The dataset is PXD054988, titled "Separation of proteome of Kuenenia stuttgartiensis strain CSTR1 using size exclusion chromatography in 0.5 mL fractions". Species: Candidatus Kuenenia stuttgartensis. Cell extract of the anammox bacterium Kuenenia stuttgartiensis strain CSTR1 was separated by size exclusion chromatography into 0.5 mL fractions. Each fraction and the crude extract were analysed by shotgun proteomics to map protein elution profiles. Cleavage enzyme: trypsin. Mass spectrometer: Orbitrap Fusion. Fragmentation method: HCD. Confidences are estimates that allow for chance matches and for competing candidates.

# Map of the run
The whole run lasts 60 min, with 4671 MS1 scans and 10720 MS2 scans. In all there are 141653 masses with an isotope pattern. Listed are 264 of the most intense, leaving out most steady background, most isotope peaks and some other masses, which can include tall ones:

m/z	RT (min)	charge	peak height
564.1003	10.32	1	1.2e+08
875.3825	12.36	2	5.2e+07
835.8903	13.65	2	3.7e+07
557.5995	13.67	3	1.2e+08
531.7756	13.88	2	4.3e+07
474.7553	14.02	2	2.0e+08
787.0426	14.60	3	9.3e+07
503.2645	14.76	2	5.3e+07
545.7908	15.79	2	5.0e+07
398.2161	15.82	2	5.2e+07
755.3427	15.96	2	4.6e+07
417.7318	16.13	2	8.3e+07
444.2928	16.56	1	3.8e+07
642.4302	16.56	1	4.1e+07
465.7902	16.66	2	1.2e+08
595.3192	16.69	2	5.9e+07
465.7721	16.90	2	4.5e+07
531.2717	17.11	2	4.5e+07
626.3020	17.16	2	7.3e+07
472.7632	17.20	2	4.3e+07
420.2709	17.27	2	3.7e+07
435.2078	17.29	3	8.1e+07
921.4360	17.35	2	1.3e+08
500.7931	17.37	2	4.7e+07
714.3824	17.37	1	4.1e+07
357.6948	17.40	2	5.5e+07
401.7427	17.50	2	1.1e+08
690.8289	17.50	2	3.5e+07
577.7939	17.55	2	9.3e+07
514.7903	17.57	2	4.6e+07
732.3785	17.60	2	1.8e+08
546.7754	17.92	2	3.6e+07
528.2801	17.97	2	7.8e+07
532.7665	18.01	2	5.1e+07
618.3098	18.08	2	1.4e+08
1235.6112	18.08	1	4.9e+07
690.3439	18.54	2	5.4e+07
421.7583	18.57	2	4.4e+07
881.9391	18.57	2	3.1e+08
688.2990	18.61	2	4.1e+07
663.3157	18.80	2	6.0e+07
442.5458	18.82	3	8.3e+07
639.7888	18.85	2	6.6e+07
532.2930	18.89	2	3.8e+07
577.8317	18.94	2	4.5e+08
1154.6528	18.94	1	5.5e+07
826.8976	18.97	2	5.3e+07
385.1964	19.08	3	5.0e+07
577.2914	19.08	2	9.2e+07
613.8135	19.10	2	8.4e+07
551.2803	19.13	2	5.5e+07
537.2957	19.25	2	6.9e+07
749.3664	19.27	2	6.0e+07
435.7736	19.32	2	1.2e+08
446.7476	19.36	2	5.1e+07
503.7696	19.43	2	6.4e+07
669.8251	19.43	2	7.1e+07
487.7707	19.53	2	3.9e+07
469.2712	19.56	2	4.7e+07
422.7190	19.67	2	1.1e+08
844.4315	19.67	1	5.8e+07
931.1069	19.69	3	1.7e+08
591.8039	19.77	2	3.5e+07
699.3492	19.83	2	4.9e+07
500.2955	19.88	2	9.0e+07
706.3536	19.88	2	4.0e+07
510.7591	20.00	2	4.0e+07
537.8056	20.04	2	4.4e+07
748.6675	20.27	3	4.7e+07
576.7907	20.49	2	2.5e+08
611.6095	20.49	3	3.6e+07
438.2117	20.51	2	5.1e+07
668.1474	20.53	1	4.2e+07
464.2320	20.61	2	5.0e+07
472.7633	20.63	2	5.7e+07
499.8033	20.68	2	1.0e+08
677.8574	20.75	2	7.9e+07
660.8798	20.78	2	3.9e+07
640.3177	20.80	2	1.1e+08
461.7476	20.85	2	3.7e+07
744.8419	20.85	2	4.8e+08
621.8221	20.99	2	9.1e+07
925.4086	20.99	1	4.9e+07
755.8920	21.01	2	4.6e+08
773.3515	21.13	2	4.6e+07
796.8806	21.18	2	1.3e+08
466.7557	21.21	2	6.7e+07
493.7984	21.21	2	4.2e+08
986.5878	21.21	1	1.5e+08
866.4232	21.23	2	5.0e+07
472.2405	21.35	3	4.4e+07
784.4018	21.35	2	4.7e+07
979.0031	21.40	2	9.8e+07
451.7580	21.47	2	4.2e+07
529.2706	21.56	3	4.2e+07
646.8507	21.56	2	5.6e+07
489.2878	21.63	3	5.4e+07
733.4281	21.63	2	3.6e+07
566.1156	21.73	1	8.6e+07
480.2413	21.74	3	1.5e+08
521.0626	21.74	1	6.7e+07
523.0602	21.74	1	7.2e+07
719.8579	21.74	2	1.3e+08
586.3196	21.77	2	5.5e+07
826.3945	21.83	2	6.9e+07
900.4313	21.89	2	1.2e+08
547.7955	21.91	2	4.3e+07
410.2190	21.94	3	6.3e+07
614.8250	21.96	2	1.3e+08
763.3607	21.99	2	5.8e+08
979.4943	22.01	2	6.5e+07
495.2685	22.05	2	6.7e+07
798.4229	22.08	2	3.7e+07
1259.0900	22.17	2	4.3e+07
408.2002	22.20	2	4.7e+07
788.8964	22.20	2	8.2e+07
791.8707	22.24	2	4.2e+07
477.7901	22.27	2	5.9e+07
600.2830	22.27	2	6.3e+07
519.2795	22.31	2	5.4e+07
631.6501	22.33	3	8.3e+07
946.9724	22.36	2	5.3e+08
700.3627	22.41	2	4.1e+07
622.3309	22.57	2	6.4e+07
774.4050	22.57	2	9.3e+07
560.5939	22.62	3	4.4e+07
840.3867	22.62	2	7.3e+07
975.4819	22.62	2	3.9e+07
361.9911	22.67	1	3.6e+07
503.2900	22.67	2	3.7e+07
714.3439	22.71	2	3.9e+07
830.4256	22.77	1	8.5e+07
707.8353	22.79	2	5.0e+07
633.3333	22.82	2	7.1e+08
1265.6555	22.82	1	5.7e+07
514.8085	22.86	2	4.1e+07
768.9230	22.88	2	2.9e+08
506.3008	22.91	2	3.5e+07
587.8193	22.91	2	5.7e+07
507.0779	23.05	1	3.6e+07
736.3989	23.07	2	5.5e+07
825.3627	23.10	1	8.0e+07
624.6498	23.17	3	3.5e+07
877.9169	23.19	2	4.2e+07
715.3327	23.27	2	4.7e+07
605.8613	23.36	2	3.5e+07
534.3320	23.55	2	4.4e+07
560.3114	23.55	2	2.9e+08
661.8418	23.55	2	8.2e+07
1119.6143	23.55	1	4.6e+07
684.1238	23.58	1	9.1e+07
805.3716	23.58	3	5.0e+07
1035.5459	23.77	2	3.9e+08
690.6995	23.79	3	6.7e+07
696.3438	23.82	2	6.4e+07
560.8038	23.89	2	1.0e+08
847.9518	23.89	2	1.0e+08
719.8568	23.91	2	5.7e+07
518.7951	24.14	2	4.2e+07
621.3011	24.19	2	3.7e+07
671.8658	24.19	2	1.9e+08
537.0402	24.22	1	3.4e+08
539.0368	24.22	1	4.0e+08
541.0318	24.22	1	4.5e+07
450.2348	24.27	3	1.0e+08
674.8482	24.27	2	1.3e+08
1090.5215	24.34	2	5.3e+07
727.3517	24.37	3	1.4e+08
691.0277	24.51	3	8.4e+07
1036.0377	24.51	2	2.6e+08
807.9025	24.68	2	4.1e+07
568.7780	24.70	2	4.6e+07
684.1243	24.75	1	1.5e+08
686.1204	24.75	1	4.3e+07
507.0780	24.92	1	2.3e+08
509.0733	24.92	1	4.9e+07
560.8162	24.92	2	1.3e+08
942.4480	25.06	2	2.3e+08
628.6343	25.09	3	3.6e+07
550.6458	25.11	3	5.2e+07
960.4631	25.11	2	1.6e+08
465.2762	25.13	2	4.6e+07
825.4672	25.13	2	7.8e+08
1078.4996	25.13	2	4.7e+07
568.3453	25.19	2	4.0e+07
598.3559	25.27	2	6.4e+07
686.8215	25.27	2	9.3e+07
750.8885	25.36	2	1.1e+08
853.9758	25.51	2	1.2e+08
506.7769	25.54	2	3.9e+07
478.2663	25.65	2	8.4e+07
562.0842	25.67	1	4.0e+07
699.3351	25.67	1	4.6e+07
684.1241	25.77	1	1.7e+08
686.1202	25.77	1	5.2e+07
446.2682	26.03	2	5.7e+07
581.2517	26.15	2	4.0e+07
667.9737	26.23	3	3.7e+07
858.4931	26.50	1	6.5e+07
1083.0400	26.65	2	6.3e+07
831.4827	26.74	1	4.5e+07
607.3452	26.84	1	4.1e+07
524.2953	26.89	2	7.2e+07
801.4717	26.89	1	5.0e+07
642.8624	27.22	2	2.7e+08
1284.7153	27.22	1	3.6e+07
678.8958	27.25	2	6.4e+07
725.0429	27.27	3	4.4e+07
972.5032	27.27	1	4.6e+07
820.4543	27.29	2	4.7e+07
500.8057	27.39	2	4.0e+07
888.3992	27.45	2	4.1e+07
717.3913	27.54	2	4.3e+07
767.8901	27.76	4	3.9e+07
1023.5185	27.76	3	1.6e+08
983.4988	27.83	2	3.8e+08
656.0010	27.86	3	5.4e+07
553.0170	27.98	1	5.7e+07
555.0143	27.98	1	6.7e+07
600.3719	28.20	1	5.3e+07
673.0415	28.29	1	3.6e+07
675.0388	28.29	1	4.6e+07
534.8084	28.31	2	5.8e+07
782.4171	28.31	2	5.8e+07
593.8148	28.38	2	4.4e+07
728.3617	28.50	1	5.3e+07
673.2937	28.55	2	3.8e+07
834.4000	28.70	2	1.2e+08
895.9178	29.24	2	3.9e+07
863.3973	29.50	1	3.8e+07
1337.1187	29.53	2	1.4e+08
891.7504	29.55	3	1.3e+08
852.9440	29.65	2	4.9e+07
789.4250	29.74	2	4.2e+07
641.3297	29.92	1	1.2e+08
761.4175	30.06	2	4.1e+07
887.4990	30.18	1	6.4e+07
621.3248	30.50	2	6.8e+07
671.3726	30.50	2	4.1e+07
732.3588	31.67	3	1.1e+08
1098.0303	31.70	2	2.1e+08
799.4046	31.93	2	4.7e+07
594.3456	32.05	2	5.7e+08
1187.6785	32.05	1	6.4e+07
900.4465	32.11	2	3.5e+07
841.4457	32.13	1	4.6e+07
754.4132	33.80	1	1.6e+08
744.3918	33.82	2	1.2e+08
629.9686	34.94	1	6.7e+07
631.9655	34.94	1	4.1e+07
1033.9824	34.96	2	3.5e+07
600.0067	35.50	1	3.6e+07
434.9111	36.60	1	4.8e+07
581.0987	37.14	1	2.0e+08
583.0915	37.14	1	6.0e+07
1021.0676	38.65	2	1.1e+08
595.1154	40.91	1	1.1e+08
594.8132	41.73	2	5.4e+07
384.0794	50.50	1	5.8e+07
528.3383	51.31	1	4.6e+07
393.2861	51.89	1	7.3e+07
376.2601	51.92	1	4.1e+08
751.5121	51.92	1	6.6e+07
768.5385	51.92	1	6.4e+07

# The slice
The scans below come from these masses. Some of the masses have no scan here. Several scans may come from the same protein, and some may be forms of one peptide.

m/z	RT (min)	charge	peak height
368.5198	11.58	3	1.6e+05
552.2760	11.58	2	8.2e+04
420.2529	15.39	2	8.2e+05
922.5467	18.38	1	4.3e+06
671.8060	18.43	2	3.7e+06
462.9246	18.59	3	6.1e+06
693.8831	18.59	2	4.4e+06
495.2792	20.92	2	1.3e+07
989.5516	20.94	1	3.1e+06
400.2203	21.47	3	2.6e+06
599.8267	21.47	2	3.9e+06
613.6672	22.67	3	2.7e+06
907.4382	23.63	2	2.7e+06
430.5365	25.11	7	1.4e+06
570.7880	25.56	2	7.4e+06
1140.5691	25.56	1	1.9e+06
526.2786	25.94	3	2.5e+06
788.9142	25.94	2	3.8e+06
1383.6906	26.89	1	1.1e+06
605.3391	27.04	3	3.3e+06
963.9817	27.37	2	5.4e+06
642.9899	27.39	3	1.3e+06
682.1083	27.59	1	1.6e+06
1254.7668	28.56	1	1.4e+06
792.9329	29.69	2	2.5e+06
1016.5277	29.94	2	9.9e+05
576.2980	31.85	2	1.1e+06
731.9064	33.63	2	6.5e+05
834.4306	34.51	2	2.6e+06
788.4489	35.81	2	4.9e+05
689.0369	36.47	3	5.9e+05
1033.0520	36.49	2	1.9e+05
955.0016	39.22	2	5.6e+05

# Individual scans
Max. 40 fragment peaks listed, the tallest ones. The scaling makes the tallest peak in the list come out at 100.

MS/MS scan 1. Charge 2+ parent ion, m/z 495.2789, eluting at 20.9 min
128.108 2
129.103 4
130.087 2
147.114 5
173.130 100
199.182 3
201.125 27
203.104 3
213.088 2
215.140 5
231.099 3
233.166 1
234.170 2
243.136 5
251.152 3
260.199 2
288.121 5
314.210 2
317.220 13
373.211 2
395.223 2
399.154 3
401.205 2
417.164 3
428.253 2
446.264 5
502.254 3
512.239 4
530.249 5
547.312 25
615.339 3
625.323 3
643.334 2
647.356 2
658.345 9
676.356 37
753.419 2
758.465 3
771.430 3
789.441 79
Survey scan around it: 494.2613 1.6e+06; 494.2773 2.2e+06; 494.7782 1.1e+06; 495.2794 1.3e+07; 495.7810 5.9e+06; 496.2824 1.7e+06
Labelled peaks: y1-H2O (129.103) | y1-NH3 (130.087) | y1 (147.114) | a2 (173.130) | b2 (201.125) | int. ET-CO (203.104) | int. ET-H2O (213.088) | int. LE-CO (215.140) | int. ET (231.099) | int. LE (243.136) | y2 (260.199) | int. TEG (288.121) | b3 (314.210) | y3 (317.220) | y7^2+ (395.223) | int. TEGI (401.205) | int. ETEG (417.164) | y4-H2O (428.253) | y4 (446.264) | y5 (547.312) | y6-H2O (658.345) | y6 (676.356) | y7-H2O (771.430) | y7 (789.441)
Shortlist: {"SLLETEGIK": "99%"}

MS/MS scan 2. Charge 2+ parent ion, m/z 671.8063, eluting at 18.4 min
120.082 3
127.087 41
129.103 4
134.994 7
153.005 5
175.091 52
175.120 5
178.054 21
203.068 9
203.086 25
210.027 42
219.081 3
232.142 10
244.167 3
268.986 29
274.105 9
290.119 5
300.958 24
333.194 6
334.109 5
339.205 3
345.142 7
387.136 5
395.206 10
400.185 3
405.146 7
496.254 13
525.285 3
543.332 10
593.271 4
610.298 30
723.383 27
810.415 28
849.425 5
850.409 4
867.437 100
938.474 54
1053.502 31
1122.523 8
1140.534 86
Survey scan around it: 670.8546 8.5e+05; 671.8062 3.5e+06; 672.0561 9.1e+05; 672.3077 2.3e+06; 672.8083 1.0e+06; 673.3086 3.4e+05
Labelled peaks: a2 (175.091) | y1 (175.120) | int. SD (203.068) | b2 (203.086) | int. MS (219.081) | y2 (232.142) | int. SDA (274.105) | b3 (290.119) | int. MSD (334.109) | b4-H2O (387.136) | y3 (395.206) | b4 (405.146) | y4 (496.254) | y5-NH3 (593.271) | y5 (610.298) | y6 (723.383) | y7 (810.415) | y8-H2O (849.425) | y8-NH3 (850.409) | y8 (867.437) | y9 (938.474) | y10 (1053.502) | y11-H2O (1122.523) | y11 (1140.534)
Shortlist: {"AMSDAGSLNTYGR": "99%"}

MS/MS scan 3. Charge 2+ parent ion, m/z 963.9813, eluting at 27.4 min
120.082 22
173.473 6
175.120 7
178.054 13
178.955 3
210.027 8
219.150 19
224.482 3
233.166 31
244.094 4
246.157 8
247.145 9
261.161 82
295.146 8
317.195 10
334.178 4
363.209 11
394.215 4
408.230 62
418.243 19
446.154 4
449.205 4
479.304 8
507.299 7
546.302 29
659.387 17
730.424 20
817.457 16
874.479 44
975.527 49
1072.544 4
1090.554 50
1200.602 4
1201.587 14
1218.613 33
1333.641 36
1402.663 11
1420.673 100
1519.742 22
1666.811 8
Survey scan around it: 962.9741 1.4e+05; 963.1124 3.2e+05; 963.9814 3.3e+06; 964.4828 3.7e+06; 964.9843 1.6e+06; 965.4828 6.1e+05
Labelled peaks: immonium F (120.082) | y1 (175.120) | int. FV-CO (219.150) | a2 (233.166) | int. DQ (244.094) | y2 (246.157) | int. FV (247.145) | b2 (261.161) | int. FF (295.146) | y3 (317.195) | int. FVS (334.178) | int. FFV (394.215) | b3 (408.230) | y4 (418.243) | int. SDQD (446.154) | int. FVSD (449.205) | a4 (479.304) | b4 (507.299) | y5 (546.302) | y6 (659.387) | y7 (730.424) | y8 (817.457) | y9 (874.479) | y10 (975.527) | y11-H2O (1072.544) | y11 (1090.554) | y12-H2O (1200.602) | y12-NH3 (1201.587) | y12 (1218.613) | y13 (1333.641) | y14-H2O (1402.663) | y14 (1420.673) | y15 (1519.742) | y16 (1666.811)
Shortlist: {"LFFVSDQDTGSAIQTAAR": "99%"}

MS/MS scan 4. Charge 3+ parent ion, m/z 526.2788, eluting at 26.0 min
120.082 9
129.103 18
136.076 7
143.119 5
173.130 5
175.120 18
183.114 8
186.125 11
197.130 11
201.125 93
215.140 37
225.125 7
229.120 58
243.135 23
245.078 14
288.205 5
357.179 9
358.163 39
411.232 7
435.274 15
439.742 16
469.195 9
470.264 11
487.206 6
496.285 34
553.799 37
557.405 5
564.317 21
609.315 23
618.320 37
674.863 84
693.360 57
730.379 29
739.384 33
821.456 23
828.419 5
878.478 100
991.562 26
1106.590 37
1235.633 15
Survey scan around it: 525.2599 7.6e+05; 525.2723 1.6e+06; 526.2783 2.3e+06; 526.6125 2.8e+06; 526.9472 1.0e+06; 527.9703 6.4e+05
Labelled peaks: immonium F (120.082) | y1 (175.120) | int. GK (186.125) | a2 (201.125) | int. EL-CO (215.140) | int. EL-H2O (225.125) | b2 (229.120) | int. EL (243.135) | int. ED (245.078) | y2 (288.205) | int. LED (358.163) | y6^2+ (411.232) | y3 (435.274) | y7^2+ (439.742) | int. ELED (487.206) | y8^2+ (496.285) | y9^2+ (553.799) | y4 (564.317) | y10-H2O^2+ (609.315) | y10^2+ (618.320) | y11^2+ (674.863) | y5 (693.360) | y12-H2O^2+ (730.379) | y12^2+ (739.384) | y6 (821.456) | y7 (878.478) | y8 (991.562) | y9 (1106.590) | y10 (1235.633)
Shortlist: {"VELEDLGKEEFLR": "99%"}

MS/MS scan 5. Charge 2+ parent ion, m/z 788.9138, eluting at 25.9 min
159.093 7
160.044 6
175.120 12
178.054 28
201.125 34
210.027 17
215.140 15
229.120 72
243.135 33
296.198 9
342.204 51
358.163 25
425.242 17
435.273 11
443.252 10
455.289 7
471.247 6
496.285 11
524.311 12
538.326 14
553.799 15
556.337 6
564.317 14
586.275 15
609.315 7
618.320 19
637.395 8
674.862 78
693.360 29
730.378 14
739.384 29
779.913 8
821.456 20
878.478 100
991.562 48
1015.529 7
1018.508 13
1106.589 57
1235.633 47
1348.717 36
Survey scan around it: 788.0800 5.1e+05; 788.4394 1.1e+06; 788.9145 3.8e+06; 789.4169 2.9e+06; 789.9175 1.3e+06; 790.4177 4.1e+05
The same neutral mass as scan 4, at another charge and at about the same time. The peaks in common include scan 4's y8, y8^2+, y9, y9^2+, y10, y10^2+, y11^2+ and y12^2+.
Labelled peaks: y1 (175.120) | a2 (201.125) | int. EL-CO (215.140) | b2 (229.120) | int. EL (243.135) | b3 (342.204) | int. LED (358.163) | y3 (435.273) | a4 (443.252) | b4 (471.247) | y8^2+ (496.285) | y9^2+ (553.799) | y4 (564.317) | b5 (586.275) | y10-H2O^2+ (609.315) | y10^2+ (618.320) | y11^2+ (674.862) | y5 (693.360) | y12-H2O^2+ (730.378) | y12^2+ (739.384) | parent-H2O^2+ (779.913) | y6 (821.456) | y7 (878.478) | y8 (991.562) | y9 (1106.589) | y10 (1235.633) | y11 (1348.717)
Shortlist: {"VELEDLGKEEFLR": "99%"}

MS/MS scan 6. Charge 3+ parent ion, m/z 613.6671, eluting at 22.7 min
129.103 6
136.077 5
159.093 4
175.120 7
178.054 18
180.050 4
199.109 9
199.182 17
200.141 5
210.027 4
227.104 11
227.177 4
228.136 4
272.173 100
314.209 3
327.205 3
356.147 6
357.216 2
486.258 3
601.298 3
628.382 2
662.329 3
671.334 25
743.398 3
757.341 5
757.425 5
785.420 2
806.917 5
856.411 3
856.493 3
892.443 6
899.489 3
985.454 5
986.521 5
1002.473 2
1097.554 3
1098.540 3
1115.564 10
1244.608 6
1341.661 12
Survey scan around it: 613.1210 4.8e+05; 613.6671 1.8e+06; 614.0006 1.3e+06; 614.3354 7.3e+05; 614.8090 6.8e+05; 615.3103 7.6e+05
Labelled peaks: y1 (175.120) | int. PE-CO (199.109) | a2 (199.182) | int. PE (227.104) | b2 (227.177) | y2 (272.173) | int. PEE (356.147) | int. IKD (357.216) | int. EIKD (486.258) | y5 (628.382) | y6 (757.425) | y15^2+ (806.917) | y7 (856.493)
Shortlist: {"LIPEESGSGLVEIKDPR": "90%"}

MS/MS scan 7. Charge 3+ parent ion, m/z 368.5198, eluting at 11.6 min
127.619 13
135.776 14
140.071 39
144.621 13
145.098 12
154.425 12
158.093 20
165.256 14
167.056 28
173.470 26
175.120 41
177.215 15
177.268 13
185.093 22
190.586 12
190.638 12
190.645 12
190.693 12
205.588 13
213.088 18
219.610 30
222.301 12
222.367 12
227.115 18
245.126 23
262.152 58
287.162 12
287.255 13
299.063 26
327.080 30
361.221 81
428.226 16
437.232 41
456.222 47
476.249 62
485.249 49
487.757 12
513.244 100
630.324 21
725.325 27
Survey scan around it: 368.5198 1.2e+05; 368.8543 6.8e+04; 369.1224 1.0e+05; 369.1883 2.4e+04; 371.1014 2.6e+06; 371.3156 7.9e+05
Labelled peaks: y1-NH3 (158.093) | y1 (175.120) | b2-H2O (213.088) | y2-NH3 (245.126) | y2 (262.152) | y3 (361.221) | y8-H2O^2+ (428.226) | y8^2+ (437.232) | b4-H2O (456.222) | y4 (476.249) | y9^2+ (487.757) | b5-H2O (513.244) | y6 (630.324) | b7-H2O (725.325)
Shortlist: {"ETSRGPDVSR": "99%"}

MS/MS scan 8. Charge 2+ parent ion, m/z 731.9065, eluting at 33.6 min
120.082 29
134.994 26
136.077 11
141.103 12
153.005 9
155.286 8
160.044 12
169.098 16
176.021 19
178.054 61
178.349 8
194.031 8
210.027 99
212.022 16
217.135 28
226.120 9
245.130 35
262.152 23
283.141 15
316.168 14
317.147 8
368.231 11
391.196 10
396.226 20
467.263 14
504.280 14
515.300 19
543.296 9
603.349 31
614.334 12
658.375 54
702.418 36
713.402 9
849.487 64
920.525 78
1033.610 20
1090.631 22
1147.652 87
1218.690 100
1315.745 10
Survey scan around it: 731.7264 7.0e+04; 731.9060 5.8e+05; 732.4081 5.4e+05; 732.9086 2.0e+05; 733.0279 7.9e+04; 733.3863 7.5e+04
Labelled peaks: immonium F (120.082) | int. PA-CO (141.103) | int. PA (169.098) | a2 (217.135) | int. PAG (226.120) | b2 (245.130) | y2 (262.152) | int. PAGG (283.141) | b3 (316.168) | y3 (391.196) | int. PAGGL (396.226) | int. PAGGLA (467.263) | y4 (504.280) | a6 (515.300) | b6 (543.296) | y5 (603.349) | b7 (614.334) | y13^2+ (658.375) | y6 (702.418) | y7 (849.487) | y8 (920.525) | y9 (1033.610) | y10 (1090.631) | y11 (1147.652) | y12 (1218.690) | y13 (1315.745)
Shortlist: {"FPAGGLAFVVLESR": "99%"}

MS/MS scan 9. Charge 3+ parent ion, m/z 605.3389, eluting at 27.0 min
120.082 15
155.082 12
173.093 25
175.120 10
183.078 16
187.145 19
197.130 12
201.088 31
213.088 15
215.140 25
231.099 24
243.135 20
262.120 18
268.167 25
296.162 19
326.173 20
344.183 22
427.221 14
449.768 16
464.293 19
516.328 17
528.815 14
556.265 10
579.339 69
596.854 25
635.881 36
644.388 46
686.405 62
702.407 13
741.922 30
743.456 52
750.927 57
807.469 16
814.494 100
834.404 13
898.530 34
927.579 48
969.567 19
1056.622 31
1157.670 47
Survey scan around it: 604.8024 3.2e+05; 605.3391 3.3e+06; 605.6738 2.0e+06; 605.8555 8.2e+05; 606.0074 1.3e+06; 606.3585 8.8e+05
Labelled peaks: a2 (173.093) | y1 (175.120) | b2-H2O (183.078) | int. TI-CO (187.145) | int. TI-H2O (197.130) | b2 (201.088) | int. ET-H2O (213.088) | int. TI (215.140) | int. ET (231.099) | int. IE (243.135) | b3-H2O (296.162) | int. IET-H2O (326.173) | int. IET (344.183) | y8^2+ (464.293) | y4 (516.328) | y9^2+ (528.815) | y10^2+ (579.339) | y11^2+ (635.881) | y5 (644.388) | y12^2+ (686.405) | y13-H2O^2+ (741.922) | y6 (743.456) | y13^2+ (750.927) | y14^2+ (807.469) | y7 (814.494) | y8 (927.579) | y9 (1056.622) | y10 (1157.670)
Shortlist: {"EAIETITEIAVQVNKR": "99%"}

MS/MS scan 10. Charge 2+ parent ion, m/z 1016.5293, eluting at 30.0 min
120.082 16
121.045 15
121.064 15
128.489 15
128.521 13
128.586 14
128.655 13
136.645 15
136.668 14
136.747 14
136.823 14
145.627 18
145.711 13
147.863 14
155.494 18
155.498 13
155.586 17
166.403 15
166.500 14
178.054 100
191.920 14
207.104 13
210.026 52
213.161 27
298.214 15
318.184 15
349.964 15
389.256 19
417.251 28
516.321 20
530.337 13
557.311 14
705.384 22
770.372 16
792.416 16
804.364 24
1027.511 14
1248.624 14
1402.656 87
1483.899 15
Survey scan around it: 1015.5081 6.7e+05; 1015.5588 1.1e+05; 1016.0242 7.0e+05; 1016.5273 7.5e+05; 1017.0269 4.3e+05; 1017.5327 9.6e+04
Labelled peaks: no assignments
Shortlist: not identified

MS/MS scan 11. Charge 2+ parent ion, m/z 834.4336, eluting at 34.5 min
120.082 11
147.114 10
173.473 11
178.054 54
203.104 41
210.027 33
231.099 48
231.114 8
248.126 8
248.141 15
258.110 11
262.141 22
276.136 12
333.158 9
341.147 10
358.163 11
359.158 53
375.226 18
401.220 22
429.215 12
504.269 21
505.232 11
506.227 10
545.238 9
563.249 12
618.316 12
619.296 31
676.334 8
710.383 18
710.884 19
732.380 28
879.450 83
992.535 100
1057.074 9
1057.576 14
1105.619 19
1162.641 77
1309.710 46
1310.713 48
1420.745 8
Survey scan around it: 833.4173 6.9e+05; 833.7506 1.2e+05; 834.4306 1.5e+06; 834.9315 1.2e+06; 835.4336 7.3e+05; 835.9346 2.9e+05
Labelled peaks: immonium F (120.082) | y1 (147.114) | a2 (203.104) | b2 (231.099) | int. QF-CO (248.141) | int. EQ (258.110) | y2 (262.141) | int. QF (276.136) | int. QFG (333.158) | b3-H2O (341.147) | int. LDE (358.163) | b3 (359.158) | y3 (375.226) | y4 (504.269) | int. FLDE (505.232) | b4 (506.227) | b5-H2O (545.238) | b5 (563.249) | y5 (619.296) | b6 (676.334) | y12-H2O^2+ (710.383) | y12-H2O^2+ 13C (710.884) | y6 (732.380) | y7 (879.450) | y8 (992.535) | y9 (1105.619) | y10 (1162.641) | y11 (1309.710) | y11 13C (1310.713) | y12-NH3 (1420.745)
Shortlist: {"TEQFGIIFLDEIDK": "99%"}

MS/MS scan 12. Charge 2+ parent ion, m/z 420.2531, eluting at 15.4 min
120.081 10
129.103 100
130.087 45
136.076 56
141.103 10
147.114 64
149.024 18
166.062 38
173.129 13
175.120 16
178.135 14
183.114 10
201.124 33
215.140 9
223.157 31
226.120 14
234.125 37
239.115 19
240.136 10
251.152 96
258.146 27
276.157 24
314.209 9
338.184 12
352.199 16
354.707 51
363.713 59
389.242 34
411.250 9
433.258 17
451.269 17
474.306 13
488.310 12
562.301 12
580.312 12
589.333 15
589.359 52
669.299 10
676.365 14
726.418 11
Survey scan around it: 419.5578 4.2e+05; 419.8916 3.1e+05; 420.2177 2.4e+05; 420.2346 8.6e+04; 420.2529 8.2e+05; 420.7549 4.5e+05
Labelled peaks: y1-H2O (129.103) | y1-NH3 (130.087) | y1 (147.114) | int. TV-CO (173.129) | int. TV-H2O (183.114) | int. TV (201.124) | a2 (223.157) | int. HT (239.115) | b2 (251.152) | y2-H2O (258.146) | y2 (276.157) | int. TVL (314.209) | int. HTV (338.184) | b3 (352.199) | y6-H2O^2+ (354.707) | y6^2+ (363.713) | y3 (389.242) | parent-H2O^2+ (411.250) | b4-H2O (433.258) | b4 (451.269) | y4 (488.310) | y5 (589.359) | y6 (726.418)
Shortlist: {"LHTVLEK": "99%"}

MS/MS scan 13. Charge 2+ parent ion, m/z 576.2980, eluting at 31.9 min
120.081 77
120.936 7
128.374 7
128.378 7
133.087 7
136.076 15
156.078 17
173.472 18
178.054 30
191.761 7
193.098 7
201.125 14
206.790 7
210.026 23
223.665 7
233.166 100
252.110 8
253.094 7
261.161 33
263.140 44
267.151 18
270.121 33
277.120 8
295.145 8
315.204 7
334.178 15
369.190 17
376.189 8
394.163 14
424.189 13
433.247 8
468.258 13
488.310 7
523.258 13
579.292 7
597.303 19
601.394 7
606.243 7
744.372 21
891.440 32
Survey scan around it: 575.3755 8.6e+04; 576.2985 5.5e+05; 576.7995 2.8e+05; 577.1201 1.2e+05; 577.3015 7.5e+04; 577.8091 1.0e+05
Labelled peaks: immonium F (120.081) | y1 (156.078) | a2 (233.166) | y2-H2O (252.110) | y2-NH3 (253.094) | b2 (261.161) | int. FF-CO (267.151) | y2 (270.121) | int. FE (277.120) | int. FF (295.145) | y3 (369.190) | int. FEV (376.189) | int. FFE (424.189) | y4 (468.258) | int. FFEV (523.258) | y5-H2O (579.292) | y5 (597.303) | y6 (744.372) | y7 (891.440)
Shortlist: {"FIFFEVVNH": "99%"}

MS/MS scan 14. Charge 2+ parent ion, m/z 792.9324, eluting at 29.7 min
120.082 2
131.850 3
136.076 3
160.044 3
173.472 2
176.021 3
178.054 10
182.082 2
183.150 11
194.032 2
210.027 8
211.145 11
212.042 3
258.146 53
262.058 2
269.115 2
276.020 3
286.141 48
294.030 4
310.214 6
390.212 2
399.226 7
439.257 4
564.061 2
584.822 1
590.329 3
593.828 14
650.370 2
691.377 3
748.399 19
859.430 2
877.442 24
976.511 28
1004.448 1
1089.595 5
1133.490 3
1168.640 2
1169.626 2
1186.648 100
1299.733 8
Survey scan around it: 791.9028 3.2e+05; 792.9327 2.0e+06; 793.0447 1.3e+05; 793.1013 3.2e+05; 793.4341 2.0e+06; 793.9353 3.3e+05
Labelled peaks: int. LP-CO (183.150) | int. LP (211.145) | a2 (258.146) | b2 (286.141) | int. PIV (310.214) | y3 (390.212) | b3 (399.226) | int. PIVE (439.257) | y11-H2O^2+ (584.822) | y5 (590.329) | y11^2+ (593.828) | y12^2+ (650.370) | y6 (691.377) | y7 (748.399) | y8-H2O (859.430) | y8 (877.442) | y9 (976.511) | y10 (1089.595) | y11-H2O (1168.640) | y11-NH3 (1169.626) | y11 (1186.648) | y12 (1299.733)
Shortlist: {"(cam)-DLLPIVEGTTVNTR": "65%"}

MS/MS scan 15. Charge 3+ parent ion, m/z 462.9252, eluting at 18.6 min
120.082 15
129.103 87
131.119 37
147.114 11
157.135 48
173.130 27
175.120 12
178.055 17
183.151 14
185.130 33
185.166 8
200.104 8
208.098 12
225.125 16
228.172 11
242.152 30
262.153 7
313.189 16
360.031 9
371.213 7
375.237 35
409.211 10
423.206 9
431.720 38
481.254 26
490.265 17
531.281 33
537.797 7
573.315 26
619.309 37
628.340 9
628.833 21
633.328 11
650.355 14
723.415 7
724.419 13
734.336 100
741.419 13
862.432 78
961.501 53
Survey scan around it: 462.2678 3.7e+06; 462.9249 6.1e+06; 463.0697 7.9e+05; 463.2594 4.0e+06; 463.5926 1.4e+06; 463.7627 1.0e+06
Labelled peaks: int. AI-CO (157.135) | y1 (175.120) | int. AI (185.130) | int. QA (200.104) | b2-NH3 (225.125) | int. VK (228.172) | b2 (242.152) | y2 (262.153) | b3 (313.189) | y3 (375.237) | y7-NH3^2+ (423.206) | y7^2+ (431.720) | y8^2+ (481.254) | y4 (490.265) | y9^2+ (537.797) | y10^2+ (573.315) | y5 (619.309) | y11-H2O^2+ (628.340) | y11-NH3^2+ (628.833) | y6 (734.336) | y7 (862.432) | y8 (961.501)
Shortlist: {"LQAIVKDEDLSR": "99%"}

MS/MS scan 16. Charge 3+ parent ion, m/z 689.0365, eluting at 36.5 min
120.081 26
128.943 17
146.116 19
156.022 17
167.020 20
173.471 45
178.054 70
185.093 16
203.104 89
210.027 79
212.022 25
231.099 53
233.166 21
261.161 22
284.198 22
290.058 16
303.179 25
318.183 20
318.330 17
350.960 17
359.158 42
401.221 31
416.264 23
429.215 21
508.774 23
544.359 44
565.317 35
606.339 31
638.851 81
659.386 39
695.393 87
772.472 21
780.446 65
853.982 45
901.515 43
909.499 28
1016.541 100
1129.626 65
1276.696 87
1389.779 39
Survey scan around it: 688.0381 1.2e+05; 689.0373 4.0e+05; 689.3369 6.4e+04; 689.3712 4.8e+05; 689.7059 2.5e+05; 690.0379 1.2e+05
Relative to scan 11, this peptide measures about 397.24 Da heavier. Shared peaks include scan 11's b2 and b3. Moved by the same mass: that scan's y1 to 544.359 (y5 here), y2 to 659.386 (y6 here), y3 to 772.472 (y7 here), y4 to 901.515 (y8 here), y5 to 1016.541 (y9 here).
Labelled peaks: immonium F (120.081) | a2 (203.104) | b2 (231.099) | int. IF-CO (233.166) | int. IF (261.161) | int. GII (284.198) | y3 (303.179) | int. FGI (318.183) | b3 (359.158) | y4 (416.264) | y9^2+ (508.774) | y5 (544.359) | y10^2+ (565.317) | y11^2+ (638.851) | y6 (659.386) | y12^2+ (695.393) | y7 (772.472) | y14^2+ (780.446) | y15^2+ (853.982) | y8 (901.515) | y16-NH3^2+ (909.499) | y9 (1016.541) | y10 (1129.626) | y11 (1276.696) | y12 (1389.779)
Shortlist: {"TEQFGIIFLDEIDKIAGR": "99%"}

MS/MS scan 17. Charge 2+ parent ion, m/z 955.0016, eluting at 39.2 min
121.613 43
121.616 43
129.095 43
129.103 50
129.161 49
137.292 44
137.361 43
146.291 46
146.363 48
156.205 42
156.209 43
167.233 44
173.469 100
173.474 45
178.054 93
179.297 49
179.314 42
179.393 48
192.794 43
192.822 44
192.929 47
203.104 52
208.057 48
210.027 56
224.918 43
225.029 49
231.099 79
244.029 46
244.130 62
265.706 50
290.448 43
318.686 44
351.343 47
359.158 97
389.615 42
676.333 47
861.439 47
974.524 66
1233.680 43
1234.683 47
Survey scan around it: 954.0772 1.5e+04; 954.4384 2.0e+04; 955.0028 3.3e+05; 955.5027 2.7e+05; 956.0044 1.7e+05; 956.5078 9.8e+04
Labelled peaks: a2 (203.104) | b2 (231.099) | b3 (359.158) | b6 (676.333) | y11 (1233.680) | y11 13C (1234.683)
Shortlist: {"TEQFGIIFLDEIDKIAG": "45%"}

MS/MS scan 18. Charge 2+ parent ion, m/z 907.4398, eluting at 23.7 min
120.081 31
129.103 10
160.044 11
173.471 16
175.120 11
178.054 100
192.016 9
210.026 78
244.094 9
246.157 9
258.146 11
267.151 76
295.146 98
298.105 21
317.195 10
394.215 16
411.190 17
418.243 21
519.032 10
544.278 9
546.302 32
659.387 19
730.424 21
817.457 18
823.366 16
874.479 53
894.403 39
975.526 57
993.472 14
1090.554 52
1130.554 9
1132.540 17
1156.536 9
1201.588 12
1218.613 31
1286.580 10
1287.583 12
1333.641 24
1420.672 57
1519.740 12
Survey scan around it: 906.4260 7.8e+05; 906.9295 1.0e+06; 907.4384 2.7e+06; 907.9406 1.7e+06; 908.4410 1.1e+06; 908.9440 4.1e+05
Against scan 3, the neutral mass is about 113.08 Da lighter. Shared peaks include scan 3's y8, y9, y10, y11, y12, y13, y14 and y15. Shifted by that mass: scan 3's b3 to 295.146 (b2 here), b4 to 394.215 (b3 here).
Labelled peaks: immonium F (120.081) | y1 (175.120) | int. DQ (244.094) | y2 (246.157) | a2 (267.151) | b2 (295.146) | y3 (317.195) | b3 (394.215) | y4 (418.243) | y5 (546.302) | y6 (659.387) | y7 (730.424) | y8 (817.457) | y9 (874.479) | y10 (975.526) | y11 (1090.554) | y12-NH3 (1201.588) | y12 (1218.613) | y13 (1333.641) | y14 (1420.672) | y15 (1519.740)
Shortlist: {"FFVSDQDTGSAIQTAAR": "99%"}

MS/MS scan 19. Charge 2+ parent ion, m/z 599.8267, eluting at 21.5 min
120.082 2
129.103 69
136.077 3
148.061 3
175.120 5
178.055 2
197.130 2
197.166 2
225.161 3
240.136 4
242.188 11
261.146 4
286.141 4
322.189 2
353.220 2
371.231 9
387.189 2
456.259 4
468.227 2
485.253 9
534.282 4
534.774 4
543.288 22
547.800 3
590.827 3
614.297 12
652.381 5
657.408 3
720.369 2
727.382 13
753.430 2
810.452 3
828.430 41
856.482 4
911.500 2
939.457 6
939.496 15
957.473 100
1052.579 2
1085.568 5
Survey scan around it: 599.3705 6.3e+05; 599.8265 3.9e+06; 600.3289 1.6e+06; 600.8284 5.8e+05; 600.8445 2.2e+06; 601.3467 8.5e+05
Labelled peaks: immonium F (120.082) | immonium Y (136.077) | y1 (175.120) | b2-NH3 (225.161) | b2 (242.188) | y2 (322.189) | b3-H2O (353.220) | b3 (371.231) | y3-NH3 (468.227) | y3 (485.253) | y8-H2O^2+ (534.282) | y8-NH3^2+ (534.774) | y8^2+ (543.288) | parent-H2O^2+ (590.827) | y4 (614.297) | y5 (727.382) | y6 (828.430) | y7-H2O (939.457) | y7 (957.473) | y8 (1085.568)
Shortlist: {"LKETLEYFR": "99%"}

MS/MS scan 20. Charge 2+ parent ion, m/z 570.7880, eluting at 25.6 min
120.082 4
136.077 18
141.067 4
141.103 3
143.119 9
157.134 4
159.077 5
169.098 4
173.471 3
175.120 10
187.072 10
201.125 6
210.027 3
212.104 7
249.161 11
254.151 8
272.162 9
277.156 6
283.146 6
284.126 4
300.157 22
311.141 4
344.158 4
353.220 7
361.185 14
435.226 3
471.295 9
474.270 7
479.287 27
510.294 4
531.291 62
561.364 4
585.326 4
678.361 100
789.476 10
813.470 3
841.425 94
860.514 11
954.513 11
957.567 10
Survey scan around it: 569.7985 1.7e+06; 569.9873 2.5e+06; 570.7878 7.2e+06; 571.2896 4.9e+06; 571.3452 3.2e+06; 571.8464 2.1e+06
Labelled peaks: immonium F (120.082) | immonium Y (136.077) | a2 (159.077) | y1 (175.120) | b2 (187.072) | int. IY-CO (249.161) | a3 (272.162) | int. IY (277.156) | int. YF-CO (283.146) | b3 (300.157) | int. YF (311.141) | y3-NH3 (344.158) | y3 (361.185) | y4 (474.270) | y5 (531.291) | y6 (678.361) | y7 (841.425) | y8 (954.513)
Shortlist: {"ADIYFGIGER": "99%"}

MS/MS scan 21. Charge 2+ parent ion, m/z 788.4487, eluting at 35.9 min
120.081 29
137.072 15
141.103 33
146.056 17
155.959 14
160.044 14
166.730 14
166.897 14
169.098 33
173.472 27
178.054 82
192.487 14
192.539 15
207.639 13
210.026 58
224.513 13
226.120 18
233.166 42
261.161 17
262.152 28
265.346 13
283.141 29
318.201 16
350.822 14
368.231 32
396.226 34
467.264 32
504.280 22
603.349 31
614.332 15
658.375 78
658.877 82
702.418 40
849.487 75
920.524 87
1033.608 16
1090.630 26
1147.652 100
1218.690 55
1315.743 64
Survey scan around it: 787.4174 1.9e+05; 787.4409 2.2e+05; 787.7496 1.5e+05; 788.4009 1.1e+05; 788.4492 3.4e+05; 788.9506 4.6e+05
Compared with scan 8, this peptide measures about 113.08 Da heavier. Shared peaks include scan 8's y7, y8, y9, y10, y11, y12, y13 and y13^2+.
Labelled peaks: immonium F (120.081) | int. PA-CO (141.103) | int. PA (169.098) | int. PAG (226.120) | a2 (233.166) | b2 (261.161) | y2 (262.152) | int. PAGG (283.141) | int. PAGGL (396.226) | int. PAGGLA (467.264) | y4 (504.280) | y5 (603.349) | y13^2+ (658.375) | y13^2+ 13C (658.877) | y6 (702.418) | y7 (849.487) | y8 (920.524) | y9 (1033.608) | y10 (1090.630) | y11 (1147.652) | y12 (1218.690) | y13 (1315.743)
Shortlist: {"LFPAGGLAFVVLESR": "99%"}

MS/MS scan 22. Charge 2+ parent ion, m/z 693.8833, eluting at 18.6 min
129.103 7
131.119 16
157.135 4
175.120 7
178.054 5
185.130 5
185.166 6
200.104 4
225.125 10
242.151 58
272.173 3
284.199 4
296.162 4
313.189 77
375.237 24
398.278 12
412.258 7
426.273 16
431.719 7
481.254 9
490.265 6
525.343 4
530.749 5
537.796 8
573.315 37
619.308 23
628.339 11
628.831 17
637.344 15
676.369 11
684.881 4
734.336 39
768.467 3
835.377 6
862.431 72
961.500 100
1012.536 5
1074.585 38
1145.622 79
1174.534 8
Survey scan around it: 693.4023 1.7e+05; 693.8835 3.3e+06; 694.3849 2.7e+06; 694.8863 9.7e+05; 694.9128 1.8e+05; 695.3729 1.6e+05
The same neutral mass as scan 15, at another charge and at about the same time. The peaks in common include scan 15's y5, y6, y7, y7^2+, y8, y8^2+, y9^2+ and y10^2+.
Labelled peaks: int. AI-CO (157.135) | y1 (175.120) | int. AI (185.130) | int. QA (200.104) | b2-NH3 (225.125) | b2 (242.151) | int. AIV (284.199) | b3-NH3 (296.162) | b3 (313.189) | y3 (375.237) | a4 (398.278) | int. QAIV (412.258) | b4 (426.273) | y7^2+ (431.719) | y8^2+ (481.254) | y4 (490.265) | b5 (525.343) | y9^2+ (537.796) | y10^2+ (573.315) | y5 (619.308) | y11-H2O^2+ (628.339) | y11-NH3^2+ (628.831) | y11^2+ (637.344) | parent-H2O^2+ (684.881) | y6 (734.336) | b7 (768.467) | y7 (862.431) | y8 (961.500) | b9 (1012.536) | y9 (1074.585) | y10 (1145.622)
Shortlist: {"LQAIVKDEDLSR": "99%"}

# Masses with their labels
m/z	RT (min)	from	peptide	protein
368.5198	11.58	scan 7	ETSRGPDVSR	hslU
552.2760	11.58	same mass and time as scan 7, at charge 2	ETSRGPDVSR	hslU
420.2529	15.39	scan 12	LHTVLEK	hslU
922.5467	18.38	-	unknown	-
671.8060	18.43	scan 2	AMSDAGSLNTYGR	MltA
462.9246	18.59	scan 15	LQAIVKDEDLSR	hslU
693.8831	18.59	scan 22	LQAIVKDEDLSR	hslU
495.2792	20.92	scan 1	SLLETEGIK	hslU
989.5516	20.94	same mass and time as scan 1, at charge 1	SLLETEGIK	hslU
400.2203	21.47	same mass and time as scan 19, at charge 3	LKETLEYFR	MltA
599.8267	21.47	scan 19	LKETLEYFR	MltA
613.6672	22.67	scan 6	LIPEESGSGLVEIKDPR	MltA
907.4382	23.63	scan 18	FFVSDQDTGSAIQTAAR	MltA
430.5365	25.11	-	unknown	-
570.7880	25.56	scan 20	ADIYFGIGER	MltA
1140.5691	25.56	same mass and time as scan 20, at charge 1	ADIYFGIGER	MltA
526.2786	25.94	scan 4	VELEDLGKEEFLR	hslU
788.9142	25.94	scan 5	VELEDLGKEEFLR	hslU
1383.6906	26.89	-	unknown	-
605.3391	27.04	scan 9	EAIETITEIAVQVNKR	hslU
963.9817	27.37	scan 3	LFFVSDQDTGSAIQTAAR	MltA
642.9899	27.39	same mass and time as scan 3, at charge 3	LFFVSDQDTGSAIQTAAR	MltA
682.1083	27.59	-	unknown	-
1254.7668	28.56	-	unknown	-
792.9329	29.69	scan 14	(cam)-DLLPIVEGTTVNTR (uncertain)	hslU, if the peptide is right
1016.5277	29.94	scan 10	unknown	-
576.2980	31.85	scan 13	FIFFEVVNH	MltA
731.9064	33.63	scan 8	FPAGGLAFVVLESR	MltA
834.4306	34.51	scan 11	TEQFGIIFLDEIDK	hslU
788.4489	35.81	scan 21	LFPAGGLAFVVLESR	MltA
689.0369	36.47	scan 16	TEQFGIIFLDEIDKIAGR	hslU
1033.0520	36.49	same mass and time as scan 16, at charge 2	TEQFGIIFLDEIDKIAGR	hslU
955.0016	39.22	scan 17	TEQFGIIFLDEIDKIAG (only a guess)	hslU, if the peptide is right

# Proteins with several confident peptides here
- Scans 1, 4, 5, 7, 9, 11, 12, 15, 16 and 22: 8 peptides of ATP-dependent protease ATPase subunit HslU (hslU, A0A2C9CHP5, Kuenenia stuttgartiensis). These scans cover residues 252-279, 335-347, 362-370, 376-391, 400-406 and 435-446 of its 449 residues. Scans 14 and 17 may belong here too.
- Scans 2, 3, 6, 8, 13, 18, 19, 20 and 21: 9 peptides of peptidoglycan lytic exotransglycosylase (MltA, Q1Q7F3, Kuenenia stuttgartiensis). These scans cover residues 33-49, 94-102, 272-280, 303-317 and 334-374 of its 381 residues.